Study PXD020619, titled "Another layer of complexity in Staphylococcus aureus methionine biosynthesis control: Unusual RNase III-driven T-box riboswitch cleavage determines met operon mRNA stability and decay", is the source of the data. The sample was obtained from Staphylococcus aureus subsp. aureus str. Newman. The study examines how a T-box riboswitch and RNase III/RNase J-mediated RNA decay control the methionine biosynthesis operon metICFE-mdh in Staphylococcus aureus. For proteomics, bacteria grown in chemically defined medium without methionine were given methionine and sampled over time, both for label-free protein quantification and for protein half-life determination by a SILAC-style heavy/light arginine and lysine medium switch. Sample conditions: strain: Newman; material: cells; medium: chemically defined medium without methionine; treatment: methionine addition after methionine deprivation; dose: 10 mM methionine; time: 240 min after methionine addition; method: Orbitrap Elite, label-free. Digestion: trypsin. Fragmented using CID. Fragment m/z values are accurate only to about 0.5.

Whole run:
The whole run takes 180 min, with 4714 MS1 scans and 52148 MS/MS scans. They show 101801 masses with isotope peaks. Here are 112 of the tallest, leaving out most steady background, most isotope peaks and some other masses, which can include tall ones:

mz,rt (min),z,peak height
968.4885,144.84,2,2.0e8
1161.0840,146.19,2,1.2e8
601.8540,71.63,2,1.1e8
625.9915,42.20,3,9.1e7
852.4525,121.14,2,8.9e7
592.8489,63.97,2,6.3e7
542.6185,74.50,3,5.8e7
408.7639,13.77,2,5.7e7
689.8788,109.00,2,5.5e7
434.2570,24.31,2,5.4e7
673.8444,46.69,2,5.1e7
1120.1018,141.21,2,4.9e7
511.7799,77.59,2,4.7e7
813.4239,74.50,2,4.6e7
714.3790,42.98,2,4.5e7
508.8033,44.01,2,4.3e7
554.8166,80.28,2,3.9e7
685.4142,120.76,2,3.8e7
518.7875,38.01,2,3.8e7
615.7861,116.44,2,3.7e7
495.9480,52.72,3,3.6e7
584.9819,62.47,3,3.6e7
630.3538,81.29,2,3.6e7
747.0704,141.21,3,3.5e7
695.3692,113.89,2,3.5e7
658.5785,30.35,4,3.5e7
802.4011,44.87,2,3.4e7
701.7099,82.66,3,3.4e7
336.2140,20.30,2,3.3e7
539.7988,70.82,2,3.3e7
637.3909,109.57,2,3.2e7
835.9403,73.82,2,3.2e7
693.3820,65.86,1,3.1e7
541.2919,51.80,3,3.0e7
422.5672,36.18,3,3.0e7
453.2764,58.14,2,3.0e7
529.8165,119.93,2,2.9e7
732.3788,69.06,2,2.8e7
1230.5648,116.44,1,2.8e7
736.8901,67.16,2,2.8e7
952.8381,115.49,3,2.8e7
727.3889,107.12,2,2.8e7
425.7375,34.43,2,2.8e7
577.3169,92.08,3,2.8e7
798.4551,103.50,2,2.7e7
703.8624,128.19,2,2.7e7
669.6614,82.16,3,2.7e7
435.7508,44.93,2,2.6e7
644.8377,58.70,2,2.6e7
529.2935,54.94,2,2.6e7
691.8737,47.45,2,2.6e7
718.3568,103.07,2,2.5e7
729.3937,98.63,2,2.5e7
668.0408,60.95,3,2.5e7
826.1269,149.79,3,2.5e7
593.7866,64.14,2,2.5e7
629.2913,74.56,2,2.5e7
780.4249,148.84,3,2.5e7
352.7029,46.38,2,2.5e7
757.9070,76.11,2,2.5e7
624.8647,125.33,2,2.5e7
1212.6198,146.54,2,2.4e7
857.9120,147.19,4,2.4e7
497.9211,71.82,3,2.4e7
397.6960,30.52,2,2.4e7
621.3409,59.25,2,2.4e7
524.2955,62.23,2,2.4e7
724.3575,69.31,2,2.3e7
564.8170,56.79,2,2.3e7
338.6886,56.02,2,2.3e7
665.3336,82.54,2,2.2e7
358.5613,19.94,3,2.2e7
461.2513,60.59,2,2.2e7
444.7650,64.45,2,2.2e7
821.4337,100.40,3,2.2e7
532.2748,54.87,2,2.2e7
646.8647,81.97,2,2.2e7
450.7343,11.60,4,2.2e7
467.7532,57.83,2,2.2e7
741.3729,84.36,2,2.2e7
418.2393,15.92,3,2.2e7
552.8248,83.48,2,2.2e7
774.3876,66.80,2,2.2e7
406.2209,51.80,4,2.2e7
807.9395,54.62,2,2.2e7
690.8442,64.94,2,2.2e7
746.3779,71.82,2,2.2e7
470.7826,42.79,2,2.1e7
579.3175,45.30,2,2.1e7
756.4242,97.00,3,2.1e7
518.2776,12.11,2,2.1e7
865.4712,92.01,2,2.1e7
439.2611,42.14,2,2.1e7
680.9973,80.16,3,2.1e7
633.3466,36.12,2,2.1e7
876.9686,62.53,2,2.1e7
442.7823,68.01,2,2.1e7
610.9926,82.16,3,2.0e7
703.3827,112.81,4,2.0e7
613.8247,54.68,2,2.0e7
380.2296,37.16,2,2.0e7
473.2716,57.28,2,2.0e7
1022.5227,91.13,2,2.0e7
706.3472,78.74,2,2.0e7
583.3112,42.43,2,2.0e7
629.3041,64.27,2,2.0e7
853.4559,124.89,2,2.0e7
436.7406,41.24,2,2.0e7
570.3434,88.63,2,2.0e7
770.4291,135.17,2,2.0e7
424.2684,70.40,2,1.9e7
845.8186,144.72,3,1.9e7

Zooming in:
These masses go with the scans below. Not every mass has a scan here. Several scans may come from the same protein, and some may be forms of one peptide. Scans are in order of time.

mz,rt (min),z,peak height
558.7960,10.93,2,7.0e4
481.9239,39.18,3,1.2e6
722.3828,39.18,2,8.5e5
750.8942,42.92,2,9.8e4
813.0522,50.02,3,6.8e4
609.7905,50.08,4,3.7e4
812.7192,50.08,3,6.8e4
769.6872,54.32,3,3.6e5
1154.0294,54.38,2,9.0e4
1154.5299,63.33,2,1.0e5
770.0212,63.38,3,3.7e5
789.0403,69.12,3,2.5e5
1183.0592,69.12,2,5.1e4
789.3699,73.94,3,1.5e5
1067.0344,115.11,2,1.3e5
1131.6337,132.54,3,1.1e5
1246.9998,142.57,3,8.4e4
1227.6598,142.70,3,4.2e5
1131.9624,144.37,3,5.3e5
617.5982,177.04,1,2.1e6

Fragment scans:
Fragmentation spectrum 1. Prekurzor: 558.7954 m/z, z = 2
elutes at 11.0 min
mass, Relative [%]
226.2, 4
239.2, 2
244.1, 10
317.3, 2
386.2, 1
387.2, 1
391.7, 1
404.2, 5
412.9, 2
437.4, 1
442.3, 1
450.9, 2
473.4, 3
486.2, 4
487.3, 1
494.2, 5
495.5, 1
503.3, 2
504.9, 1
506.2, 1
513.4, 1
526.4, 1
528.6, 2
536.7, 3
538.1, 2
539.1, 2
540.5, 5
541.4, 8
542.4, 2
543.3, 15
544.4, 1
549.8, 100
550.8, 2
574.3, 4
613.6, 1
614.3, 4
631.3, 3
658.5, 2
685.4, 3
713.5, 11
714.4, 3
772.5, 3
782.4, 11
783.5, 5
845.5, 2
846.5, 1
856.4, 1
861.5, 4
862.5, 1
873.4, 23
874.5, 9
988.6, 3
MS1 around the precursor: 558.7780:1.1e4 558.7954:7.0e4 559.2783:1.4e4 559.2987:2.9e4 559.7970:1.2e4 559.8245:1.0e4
ID: VRTEQVC(+57.02)PK (confidence 99%)
Annotated peaks:
226.2  y2-H2O
244.1  y2
404.2  y3
549.8  prec-H2O^2+
631.3  y5
685.4  a6
713.5  b6
714.4  b6 M+1
861.5  y7
862.5  y7 M+1
873.4  b7
874.5  b7 M+1

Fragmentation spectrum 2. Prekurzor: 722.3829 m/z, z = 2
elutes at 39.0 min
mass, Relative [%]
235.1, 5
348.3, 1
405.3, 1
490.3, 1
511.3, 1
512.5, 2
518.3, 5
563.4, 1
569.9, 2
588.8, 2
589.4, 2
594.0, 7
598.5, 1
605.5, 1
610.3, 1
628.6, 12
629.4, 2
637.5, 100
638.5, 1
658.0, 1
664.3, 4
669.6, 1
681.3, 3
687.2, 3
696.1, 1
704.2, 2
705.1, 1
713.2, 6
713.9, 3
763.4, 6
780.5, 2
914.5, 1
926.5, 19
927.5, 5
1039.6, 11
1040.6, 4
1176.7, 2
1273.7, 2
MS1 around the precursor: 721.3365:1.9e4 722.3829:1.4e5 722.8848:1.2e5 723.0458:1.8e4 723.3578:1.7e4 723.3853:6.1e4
ID: GIPHLYVTNNSTK (confidence 99%)
Annotated peaks:
518.3  b5
563.4  y5
628.6  y11-H2O^2+
637.5  y11^2+
664.3  y6
681.3  b6
763.4  y7
780.5  b7
926.5  y8
927.5  y8 M+1
1039.6  y9
1040.6  y9 M+1
1176.7  y10
1273.7  y11

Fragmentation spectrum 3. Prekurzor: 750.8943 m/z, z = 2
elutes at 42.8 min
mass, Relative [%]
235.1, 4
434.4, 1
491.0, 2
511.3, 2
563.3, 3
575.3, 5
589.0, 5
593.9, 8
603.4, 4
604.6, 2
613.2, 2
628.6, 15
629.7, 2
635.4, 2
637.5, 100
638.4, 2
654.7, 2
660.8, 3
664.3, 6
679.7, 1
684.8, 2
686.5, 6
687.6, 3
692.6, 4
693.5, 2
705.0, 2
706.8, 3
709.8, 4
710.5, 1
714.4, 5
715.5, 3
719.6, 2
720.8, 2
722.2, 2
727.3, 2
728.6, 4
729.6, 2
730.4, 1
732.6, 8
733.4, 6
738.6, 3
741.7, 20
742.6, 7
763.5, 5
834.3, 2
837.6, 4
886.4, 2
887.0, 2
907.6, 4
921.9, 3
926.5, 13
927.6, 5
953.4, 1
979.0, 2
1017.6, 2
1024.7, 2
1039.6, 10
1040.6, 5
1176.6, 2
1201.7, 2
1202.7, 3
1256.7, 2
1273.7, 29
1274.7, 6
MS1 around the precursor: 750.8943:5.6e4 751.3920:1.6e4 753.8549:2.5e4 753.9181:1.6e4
Compared with scan 2, the neutral mass is about 57.02 Da heavier. The peaks in common include scan 2's y5, y6, y7, y8, y9, y11 and y11^2+. Moved by the same mass: that scan's b5 to 575.3, b6 to 738.6, b7 to 837.6.
ID: (+57.02)-GIPHLYVTNNSTK (confidence 70%)
Annotated peaks:
563.3  y5
575.3  b5
589.0  y10^2+
628.6  y11-H2O^2+
637.5  y11^2+
664.3  y6
738.6  b6
741.7  prec-H2O^2+
763.5  y7
837.6  b7
926.5  y8
927.6  y8 M+1
1039.6  y9
1040.6  y9 M+1
1256.7  y11-NH3
1273.7  y11
1274.7  y11 M+1

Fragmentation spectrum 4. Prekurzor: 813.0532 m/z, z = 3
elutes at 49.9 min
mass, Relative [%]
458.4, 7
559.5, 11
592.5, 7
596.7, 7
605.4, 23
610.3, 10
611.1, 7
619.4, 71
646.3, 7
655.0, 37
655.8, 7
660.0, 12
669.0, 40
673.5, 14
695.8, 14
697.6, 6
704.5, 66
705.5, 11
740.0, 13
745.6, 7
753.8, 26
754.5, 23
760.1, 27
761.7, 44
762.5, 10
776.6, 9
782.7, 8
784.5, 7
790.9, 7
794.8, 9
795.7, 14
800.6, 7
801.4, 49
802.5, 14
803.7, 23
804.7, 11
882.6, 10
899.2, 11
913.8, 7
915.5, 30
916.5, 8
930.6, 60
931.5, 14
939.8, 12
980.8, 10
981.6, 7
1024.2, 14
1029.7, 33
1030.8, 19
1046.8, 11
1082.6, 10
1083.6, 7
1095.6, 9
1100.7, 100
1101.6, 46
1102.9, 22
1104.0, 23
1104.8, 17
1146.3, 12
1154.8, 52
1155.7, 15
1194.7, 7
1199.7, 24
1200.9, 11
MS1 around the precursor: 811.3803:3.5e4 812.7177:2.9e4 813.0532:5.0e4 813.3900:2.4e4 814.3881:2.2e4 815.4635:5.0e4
ID: KTC(+57.02)SYC(+57.02)N(+0.98)GAGHVAVEQNTILGR with an M+1 precursor (confidence 90%)
Annotated peaks:
458.4  y4
559.5  y5
610.3  b11-H2O^2+
619.4  b11^2+
660.0  b12-H2O^2+ or y12-H2O^2+
669.0  b12^2+ or y12^2+
673.5  y6
697.6  y13^2+
704.5  b13^2+
753.8  b14^2+
761.7  y15^2+
784.5  y7-NH3
801.4  y7
802.5  y7 M+1
882.6  b16^2+
899.2  y17^2+
915.5  b7
916.5  b7 M+1
930.6  y8
931.5  y8 M+1
939.8  b17^2+
980.8  y18^2+
1024.2  y19^2+
1029.7  y9
1030.8  y9 M+1
1046.8  b19^2+
1082.6  y10-H2O
1100.7  y10
1101.6  y10 M+1
1104.0  y20^2+
1154.8  y21^2+
1199.7  y11
1200.9  y11 M+1

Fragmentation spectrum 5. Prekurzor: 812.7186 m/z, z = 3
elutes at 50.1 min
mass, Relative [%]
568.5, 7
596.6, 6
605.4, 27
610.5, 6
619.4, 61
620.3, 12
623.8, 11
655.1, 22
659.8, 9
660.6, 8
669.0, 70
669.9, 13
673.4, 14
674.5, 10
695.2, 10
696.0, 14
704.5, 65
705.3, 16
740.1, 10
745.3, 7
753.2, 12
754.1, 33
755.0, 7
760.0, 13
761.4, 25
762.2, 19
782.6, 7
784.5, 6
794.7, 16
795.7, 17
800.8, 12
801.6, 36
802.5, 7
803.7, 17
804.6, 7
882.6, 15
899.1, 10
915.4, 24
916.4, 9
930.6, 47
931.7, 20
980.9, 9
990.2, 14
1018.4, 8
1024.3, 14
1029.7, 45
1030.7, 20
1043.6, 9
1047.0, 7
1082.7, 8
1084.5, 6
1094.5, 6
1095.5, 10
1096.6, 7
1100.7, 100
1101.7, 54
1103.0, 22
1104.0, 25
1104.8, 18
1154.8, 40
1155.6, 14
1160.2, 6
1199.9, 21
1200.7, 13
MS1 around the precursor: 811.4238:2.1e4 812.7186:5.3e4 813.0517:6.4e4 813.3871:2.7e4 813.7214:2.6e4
ID: KTC(+57.02)SYC(+57.02)N(+0.98)GAGHVAVEQNTILGR (confidence 98%)
Annotated peaks:
619.4  b11^2+
669.0  y12^2+ or b12^2+
673.4  y6
704.5  b13^2+
754.1  b14^2+
761.4  y15^2+
784.5  y7-NH3
801.6  y7
802.5  y7 M+1
882.6  b16^2+
899.1  y17^2+
915.4  b7
916.4  b7 M+1
930.6  y8
931.7  y8 M+1
990.2  b18^2+
1024.3  y19^2+
1029.7  y9
1030.7  y9 M+1
1082.7  y10-H2O
1100.7  y10
1101.7  y10 M+1
1154.8  y21^2+
1199.9  y11
1200.7  y11 M+1

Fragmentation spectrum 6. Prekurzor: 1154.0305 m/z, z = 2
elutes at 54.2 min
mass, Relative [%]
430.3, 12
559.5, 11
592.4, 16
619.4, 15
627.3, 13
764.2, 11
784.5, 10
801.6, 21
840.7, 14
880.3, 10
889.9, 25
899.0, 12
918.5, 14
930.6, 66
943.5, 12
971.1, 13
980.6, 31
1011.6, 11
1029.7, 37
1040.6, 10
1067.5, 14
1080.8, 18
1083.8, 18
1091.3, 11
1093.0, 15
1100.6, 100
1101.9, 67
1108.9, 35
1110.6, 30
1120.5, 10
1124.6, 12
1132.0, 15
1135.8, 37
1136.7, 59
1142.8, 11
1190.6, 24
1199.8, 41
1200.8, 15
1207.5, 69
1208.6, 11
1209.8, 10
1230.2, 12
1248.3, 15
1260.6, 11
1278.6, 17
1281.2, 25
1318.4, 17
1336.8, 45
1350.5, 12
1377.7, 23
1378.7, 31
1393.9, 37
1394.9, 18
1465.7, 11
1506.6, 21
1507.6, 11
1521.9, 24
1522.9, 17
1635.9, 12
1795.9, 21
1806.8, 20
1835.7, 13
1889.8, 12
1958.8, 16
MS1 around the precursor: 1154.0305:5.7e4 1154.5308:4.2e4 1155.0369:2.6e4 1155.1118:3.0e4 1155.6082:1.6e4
Compared with scan 5, the neutral mass is about 129.09 Da lighter. Recurring here: scan 5's y7, y8, y9, y10 and y11.
ID: TC(+57.02)SYC(+57.02)NGAGHVAVEQNTILGR (confidence 99%)
Annotated peaks:
559.5  y5
784.5  y7-NH3
801.6  y7
930.6  y8
943.5  a9
971.1  y18-H2O^2+
1011.6  y9-H2O
1029.7  y9
1100.6  y10
1199.8  y11
1200.8  y11 M+1
1207.5  b11
1208.6  b11 M+1
1260.6  b12-H2O
1278.6  b12
1336.8  y12
1377.7  b13
1393.9  y13
1394.9  y13 M+1
1506.6  b14
1507.6  b14 M+1
1521.9  y15
1522.9  y15 M+1
1635.9  y16
1795.9  y17

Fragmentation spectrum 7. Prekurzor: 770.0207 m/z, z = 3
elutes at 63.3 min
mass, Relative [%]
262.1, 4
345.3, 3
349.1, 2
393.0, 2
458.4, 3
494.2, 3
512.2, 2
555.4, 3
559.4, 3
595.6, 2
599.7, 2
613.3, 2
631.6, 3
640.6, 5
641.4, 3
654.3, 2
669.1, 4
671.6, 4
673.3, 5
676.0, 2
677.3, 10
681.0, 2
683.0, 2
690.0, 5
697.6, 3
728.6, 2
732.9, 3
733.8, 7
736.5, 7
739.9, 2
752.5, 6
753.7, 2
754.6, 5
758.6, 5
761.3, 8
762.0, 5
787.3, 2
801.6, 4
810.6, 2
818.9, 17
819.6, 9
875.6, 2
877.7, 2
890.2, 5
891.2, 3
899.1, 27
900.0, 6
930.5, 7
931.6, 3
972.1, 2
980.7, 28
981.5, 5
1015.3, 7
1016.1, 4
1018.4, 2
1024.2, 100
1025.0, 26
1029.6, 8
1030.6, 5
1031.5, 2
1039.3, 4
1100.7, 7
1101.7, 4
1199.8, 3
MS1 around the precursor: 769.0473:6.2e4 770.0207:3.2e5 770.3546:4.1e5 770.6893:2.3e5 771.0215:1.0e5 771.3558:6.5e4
Relative to scan 6, the neutral mass is about 0.99 Da heavier. Shared peaks include scan 6's y5, y7, y8, y9, y10 and y11.
ID: TC(+57.02)SYC(+57.02)N(+0.98)GAGHVAVEQNTILGR (confidence 98%)
Annotated peaks:
262.1  b2
345.3  y3
458.4  y4
494.2  b4-H2O
555.4  b10^2+
559.4  y5
669.1  y12^2+
673.3  y6
677.3  y19-H2O^3+
690.0  b13^2+
697.6  y13^2+
732.9  y14^2+
754.6  b14^2+
801.6  y7
899.1  y17^2+
930.5  y8
931.6  y8 M+1
980.7  y18^2+
1024.2  y19^2+
1029.6  y9
1030.6  y9 M+1
1039.3  b19^2+
1100.7  y10
1101.7  y10 M+1
1199.8  y11

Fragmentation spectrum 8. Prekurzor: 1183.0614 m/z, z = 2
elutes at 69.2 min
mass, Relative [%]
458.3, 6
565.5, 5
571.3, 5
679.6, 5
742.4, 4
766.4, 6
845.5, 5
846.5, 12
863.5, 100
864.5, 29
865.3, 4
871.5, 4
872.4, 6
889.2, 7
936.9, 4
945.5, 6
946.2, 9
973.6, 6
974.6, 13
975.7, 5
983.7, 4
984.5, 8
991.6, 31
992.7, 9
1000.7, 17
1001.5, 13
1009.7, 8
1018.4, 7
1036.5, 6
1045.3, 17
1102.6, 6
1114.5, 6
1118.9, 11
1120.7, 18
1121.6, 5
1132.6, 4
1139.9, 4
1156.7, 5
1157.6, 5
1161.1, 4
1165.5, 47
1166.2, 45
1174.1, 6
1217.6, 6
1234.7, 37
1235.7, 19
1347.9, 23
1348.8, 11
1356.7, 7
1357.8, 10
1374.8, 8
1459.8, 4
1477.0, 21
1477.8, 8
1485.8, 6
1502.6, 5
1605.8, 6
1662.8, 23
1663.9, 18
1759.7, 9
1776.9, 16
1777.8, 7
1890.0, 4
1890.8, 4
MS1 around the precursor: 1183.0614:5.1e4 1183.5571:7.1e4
ID: EFAQLNGEEINEQPSNFKDR (confidence 99%)
Annotated peaks:
458.3  b4-H2O
565.5  y4
571.3  b5-H2O
679.6  y5
742.4  b7-H2O
766.4  y6
845.5  y7-H2O
846.5  y7-NH3
863.5  y7
864.5  y7 M+1
871.5  b8-H2O
872.4  b8-NH3
889.2  y15^2+
945.5  y16^2+
973.6  y8-H2O
974.6  y8-NH3
975.7  y8-NH3 M+1
991.6  y8
992.7  y8 M+1
1000.7  y17-H2O^2+ or b9-H2O
1009.7  y17^2+
1045.3  y18^2+
1102.6  y9-H2O
1114.5  b10-NH3
1118.9  y19^2+
1120.7  y9
1121.6  y9 M+1
1174.1  prec-H2O^2+
1234.7  y10
1235.7  y10 M+1
1347.9  y11
1348.8  y11 M+1
1356.7  b12-H2O
1357.8  b12-NH3
1374.8  b12
1459.8  y12-NH3
1477.0  y12
1477.8  y12 M+1
1485.8  b13-NH3
1605.8  y13
1662.8  y14
1663.9  y14 M+1
1776.9  y15
1777.8  y15 M+1
1890.0  y16
1890.8  y16 M+1

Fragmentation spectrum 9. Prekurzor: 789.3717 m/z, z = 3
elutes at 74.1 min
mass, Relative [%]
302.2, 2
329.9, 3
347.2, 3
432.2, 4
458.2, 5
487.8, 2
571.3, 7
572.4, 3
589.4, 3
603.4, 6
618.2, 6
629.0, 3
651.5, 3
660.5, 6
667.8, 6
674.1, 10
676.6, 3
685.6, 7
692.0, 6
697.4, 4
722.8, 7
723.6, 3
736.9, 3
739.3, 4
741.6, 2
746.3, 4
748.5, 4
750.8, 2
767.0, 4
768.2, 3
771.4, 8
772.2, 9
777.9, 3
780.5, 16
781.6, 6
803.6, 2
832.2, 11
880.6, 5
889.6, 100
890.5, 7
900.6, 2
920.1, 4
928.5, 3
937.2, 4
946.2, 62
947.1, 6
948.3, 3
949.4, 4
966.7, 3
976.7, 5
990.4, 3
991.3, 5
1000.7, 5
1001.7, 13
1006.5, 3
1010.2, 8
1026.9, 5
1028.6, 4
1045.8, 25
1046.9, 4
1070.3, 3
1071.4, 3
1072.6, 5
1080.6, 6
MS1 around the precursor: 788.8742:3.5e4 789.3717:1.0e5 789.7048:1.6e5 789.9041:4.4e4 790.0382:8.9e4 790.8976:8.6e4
Against scan 8, this peptide measures about 0.99 Da heavier. Shared peaks include that scan's y15^2+, y17^2+ and y18^2+.
ID: EFAQLN(+0.98)GEEINEQPSNFKDR (confidence 80%)
Annotated peaks:
589.4  b5
674.1  y17^3+ or y11^2+
832.2  y14^2+
889.6  y15^2+
946.2  y16^2+
1010.2  y17^2+
1045.8  y18^2+

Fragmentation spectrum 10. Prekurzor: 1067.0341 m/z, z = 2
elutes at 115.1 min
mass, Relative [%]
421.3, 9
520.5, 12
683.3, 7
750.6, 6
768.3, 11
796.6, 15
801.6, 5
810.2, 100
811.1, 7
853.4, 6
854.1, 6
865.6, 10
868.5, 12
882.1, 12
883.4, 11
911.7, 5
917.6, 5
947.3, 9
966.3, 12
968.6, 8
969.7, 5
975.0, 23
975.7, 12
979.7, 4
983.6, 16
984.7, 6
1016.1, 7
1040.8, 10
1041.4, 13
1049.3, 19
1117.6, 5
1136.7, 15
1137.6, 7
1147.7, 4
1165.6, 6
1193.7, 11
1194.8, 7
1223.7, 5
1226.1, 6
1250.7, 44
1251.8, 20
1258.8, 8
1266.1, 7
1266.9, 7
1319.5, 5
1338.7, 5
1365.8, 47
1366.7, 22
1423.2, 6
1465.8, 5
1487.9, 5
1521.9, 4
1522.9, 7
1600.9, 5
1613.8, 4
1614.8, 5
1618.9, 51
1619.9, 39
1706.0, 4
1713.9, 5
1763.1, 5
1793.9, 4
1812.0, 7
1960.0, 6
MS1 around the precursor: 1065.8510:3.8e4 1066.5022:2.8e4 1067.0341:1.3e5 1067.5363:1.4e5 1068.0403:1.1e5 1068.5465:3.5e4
ID: LAGEGSPGVN(+0.98)GGPAGDLYVVFR (confidence 99%)
Annotated peaks:
421.3  y3
520.5  y4
750.6  b9-H2O
768.3  b9
796.6  y6
810.2  y16^2+
865.6  b10-H2O
882.1  y18^2+
883.4  b10
911.7  y7
966.3  y20-H2O^2+
968.6  y8
969.7  y8 M+1
975.0  y20^2+
1136.7  y10
1147.7  b14-H2O
1165.6  b14
1193.7  y11
1194.8  y11 M+1
1250.7  y12
1251.8  y12 M+1
1319.5  b16-H2O
1365.8  y13
1366.7  y13 M+1
1521.9  y15
1600.9  y16-H2O
1613.8  b18
1614.8  b18 M+1
1618.9  y16
1619.9  y16 M+1
1706.0  y17
1763.1  y18
1793.9  b20-H2O
1812.0  b20

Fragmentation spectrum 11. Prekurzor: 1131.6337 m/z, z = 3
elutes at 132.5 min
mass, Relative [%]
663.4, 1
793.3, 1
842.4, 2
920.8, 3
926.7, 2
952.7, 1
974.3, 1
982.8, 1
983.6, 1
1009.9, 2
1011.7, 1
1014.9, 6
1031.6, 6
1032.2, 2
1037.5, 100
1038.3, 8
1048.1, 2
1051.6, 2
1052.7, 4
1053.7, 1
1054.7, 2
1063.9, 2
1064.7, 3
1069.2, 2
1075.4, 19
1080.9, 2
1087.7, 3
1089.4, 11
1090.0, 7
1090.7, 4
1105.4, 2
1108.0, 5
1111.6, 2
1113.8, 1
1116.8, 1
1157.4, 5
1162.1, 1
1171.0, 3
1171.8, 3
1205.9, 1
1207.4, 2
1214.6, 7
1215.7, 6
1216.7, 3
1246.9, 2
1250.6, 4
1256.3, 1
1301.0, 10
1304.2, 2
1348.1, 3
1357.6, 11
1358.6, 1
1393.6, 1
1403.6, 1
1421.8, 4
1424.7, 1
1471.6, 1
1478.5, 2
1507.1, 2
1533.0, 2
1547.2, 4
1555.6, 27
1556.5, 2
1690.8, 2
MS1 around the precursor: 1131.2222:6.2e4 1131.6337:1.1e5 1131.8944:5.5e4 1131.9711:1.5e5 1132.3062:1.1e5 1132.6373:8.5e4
ID: GLLPGNGAITSVVSVSTGVSPQFIGKPEPIIMVK (confidence 90%)
Annotated peaks:
842.4  y15^2+
920.8  y17^2+
1014.9  y19^2+
1037.5  y31^3+
1052.7  a12
1075.4  y32^3+
1111.6  y10
1157.4  y22^2+
1301.0  y25^2+
1357.6  y26^2+
1478.5  y29^2+
1555.6  y31^2+

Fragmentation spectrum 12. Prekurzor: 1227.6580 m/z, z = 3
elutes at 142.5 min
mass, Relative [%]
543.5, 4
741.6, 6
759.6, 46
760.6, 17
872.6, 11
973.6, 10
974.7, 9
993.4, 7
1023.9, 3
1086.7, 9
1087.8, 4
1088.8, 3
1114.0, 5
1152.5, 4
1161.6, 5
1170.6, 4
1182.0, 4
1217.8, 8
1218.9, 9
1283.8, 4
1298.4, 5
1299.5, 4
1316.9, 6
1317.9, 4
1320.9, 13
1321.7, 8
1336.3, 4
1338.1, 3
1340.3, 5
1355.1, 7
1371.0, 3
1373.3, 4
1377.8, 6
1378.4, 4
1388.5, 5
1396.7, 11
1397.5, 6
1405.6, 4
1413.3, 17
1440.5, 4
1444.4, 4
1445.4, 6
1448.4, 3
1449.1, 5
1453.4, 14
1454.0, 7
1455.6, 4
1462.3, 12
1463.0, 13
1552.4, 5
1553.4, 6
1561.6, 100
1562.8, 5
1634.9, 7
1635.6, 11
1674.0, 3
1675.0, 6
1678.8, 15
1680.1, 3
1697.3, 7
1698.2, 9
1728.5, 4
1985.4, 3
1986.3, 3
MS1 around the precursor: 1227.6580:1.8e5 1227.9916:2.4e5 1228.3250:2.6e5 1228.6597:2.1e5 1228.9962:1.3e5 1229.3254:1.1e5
ID: LNVSFPQAALGDEIKIPTLNNEVMLTIPAGTQTGK (confidence 90%)
Annotated peaks:
543.5  b5-H2O
741.6  y8-H2O
759.6  y8
760.6  y8 M+1
872.6  y9
973.6  y10
993.4  y19^2+
1086.7  y11
1087.8  y11 M+1
1217.8  y12
1298.4  b24^2+
1316.9  y13
1317.9  y13 M+1
1320.9  y25^2+
1355.1  b25^2+
1396.7  b26-H2O^2+ or b26-NH3^2+
1405.6  b26^2+
1448.4  y28^2+
1674.0  y16

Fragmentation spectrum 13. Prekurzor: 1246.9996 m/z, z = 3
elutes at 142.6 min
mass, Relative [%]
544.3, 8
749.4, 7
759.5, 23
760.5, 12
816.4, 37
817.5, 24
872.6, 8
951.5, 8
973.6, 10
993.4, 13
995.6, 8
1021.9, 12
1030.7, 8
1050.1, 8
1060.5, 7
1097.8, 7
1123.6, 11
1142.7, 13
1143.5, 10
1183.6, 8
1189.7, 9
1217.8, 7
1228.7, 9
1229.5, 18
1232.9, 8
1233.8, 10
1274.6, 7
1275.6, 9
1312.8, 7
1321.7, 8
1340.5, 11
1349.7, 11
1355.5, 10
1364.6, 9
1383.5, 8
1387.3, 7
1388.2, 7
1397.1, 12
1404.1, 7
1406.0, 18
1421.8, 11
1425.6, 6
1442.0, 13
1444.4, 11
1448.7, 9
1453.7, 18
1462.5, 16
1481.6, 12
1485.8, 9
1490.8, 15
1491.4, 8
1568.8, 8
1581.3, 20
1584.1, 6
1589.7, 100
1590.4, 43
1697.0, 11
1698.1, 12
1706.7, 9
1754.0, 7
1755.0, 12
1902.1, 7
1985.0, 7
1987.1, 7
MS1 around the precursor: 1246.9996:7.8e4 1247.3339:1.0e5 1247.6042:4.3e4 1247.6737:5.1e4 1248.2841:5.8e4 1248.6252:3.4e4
ID: LNVSFPQAALGDEIK(+58.01)IPTLNNEVMLTIPAGTQTGK (confidence 25%)
Annotated peaks:
759.5  y8
760.5  y8 M+1
872.6  y9
973.6  y10
993.4  y19^2+
1050.1  y20^2+
1060.5  y30^3+
1142.7  y21^2+
1217.8  y12
1349.7  y25^2+
1442.0  y27^2+
1490.8  b27^2+
1589.7  y30^2+
1706.7  y32^2+
1755.0  b16
1985.0  y19

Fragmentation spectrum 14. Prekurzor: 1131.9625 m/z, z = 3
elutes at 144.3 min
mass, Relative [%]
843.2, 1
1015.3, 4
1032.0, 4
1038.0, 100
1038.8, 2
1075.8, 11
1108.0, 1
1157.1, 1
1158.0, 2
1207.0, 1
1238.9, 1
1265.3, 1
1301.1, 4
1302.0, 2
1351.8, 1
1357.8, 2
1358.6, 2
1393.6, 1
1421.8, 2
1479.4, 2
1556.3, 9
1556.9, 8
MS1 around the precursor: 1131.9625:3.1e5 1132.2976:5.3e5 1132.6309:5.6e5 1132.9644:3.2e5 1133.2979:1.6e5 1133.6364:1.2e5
Relative to scan 11, the neutral mass is about 0.99 Da heavier. Shared peaks include that scan's y19^2+, y25^2+ and y26^2+.
ID: GLLPGNGAITSVVSVSTGVSPQ(+0.98)FIGKPEPIIMVK (confidence 65%)
Annotated peaks:
1015.3  y19^2+
1038.0  y31^3+
1301.1  y25^2+
1357.8  y26^2+
1556.3  y31^2+

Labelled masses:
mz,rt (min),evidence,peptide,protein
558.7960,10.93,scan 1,VRTEQVC(+57.02)PK,dnaJ
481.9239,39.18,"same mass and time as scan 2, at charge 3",GIPHLYVTNNSTK,nagD
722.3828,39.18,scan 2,GIPHLYVTNNSTK,nagD
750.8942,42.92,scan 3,(+57.02)-GIPHLYVTNNSTK (uncertain),"nagD, if the peptide is right"
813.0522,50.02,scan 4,KTC(+57.02)SYC(+57.02)N(+0.98)GAGHVAVEQNTILGR with an M+1 precursor,dnaJ
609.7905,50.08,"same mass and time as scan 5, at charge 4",KTC(+57.02)SYC(+57.02)N(+0.98)GAGHVAVEQNTILGR,dnaJ
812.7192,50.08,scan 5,KTC(+57.02)SYC(+57.02)N(+0.98)GAGHVAVEQNTILGR,dnaJ
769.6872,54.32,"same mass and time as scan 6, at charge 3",TC(+57.02)SYC(+57.02)NGAGHVAVEQNTILGR,dnaJ
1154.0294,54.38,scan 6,TC(+57.02)SYC(+57.02)NGAGHVAVEQNTILGR,dnaJ
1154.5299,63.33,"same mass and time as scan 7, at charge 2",TC(+57.02)SYC(+57.02)N(+0.98)GAGHVAVEQNTILGR,dnaJ
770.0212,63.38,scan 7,TC(+57.02)SYC(+57.02)N(+0.98)GAGHVAVEQNTILGR,dnaJ
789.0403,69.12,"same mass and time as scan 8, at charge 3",EFAQLNGEEINEQPSNFKDR,dnaJ
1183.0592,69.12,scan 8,EFAQLNGEEINEQPSNFKDR,dnaJ
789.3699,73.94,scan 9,EFAQLN(+0.98)GEEINEQPSNFKDR (uncertain),"dnaJ, if the peptide is right"
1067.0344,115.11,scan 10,LAGEGSPGVN(+0.98)GGPAGDLYVVFR,dnaJ
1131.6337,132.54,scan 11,GLLPGNGAITSVVSVSTGVSPQFIGKPEPIIMVK,nagD
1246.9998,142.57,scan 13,LNVSFPQAALGDEIK(+58.01)IPTLNNEVMLTIPAGTQTGK (only a guess),"dnaJ, if the peptide is right"
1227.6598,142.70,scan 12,LNVSFPQAALGDEIKIPTLNNEVMLTIPAGTQTGK,dnaJ
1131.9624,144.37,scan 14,GLLPGNGAITSVVSVSTGVSPQ(+0.98)FIGKPEPIIMVK (uncertain),"nagD, if the peptide is right"
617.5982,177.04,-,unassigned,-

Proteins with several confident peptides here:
- Scans 1, 4, 5, 6, 7, 8, 10 and 12: 6 peptides of Chaperone protein DnaJ (dnaJ, A6QHC2). These scans cover residues 164-194, 237-258, 276-310 and 352-371 of its 379 residues. Scans 9 and 13 may belong here too.
- Scans 2 and 11: 2 peptides of Acid sugar phosphatase (nagD, Q99VE8). These scans cover residues 36-48 and 157-190 of its 259 residues. Scans 3 and 14 may belong here too.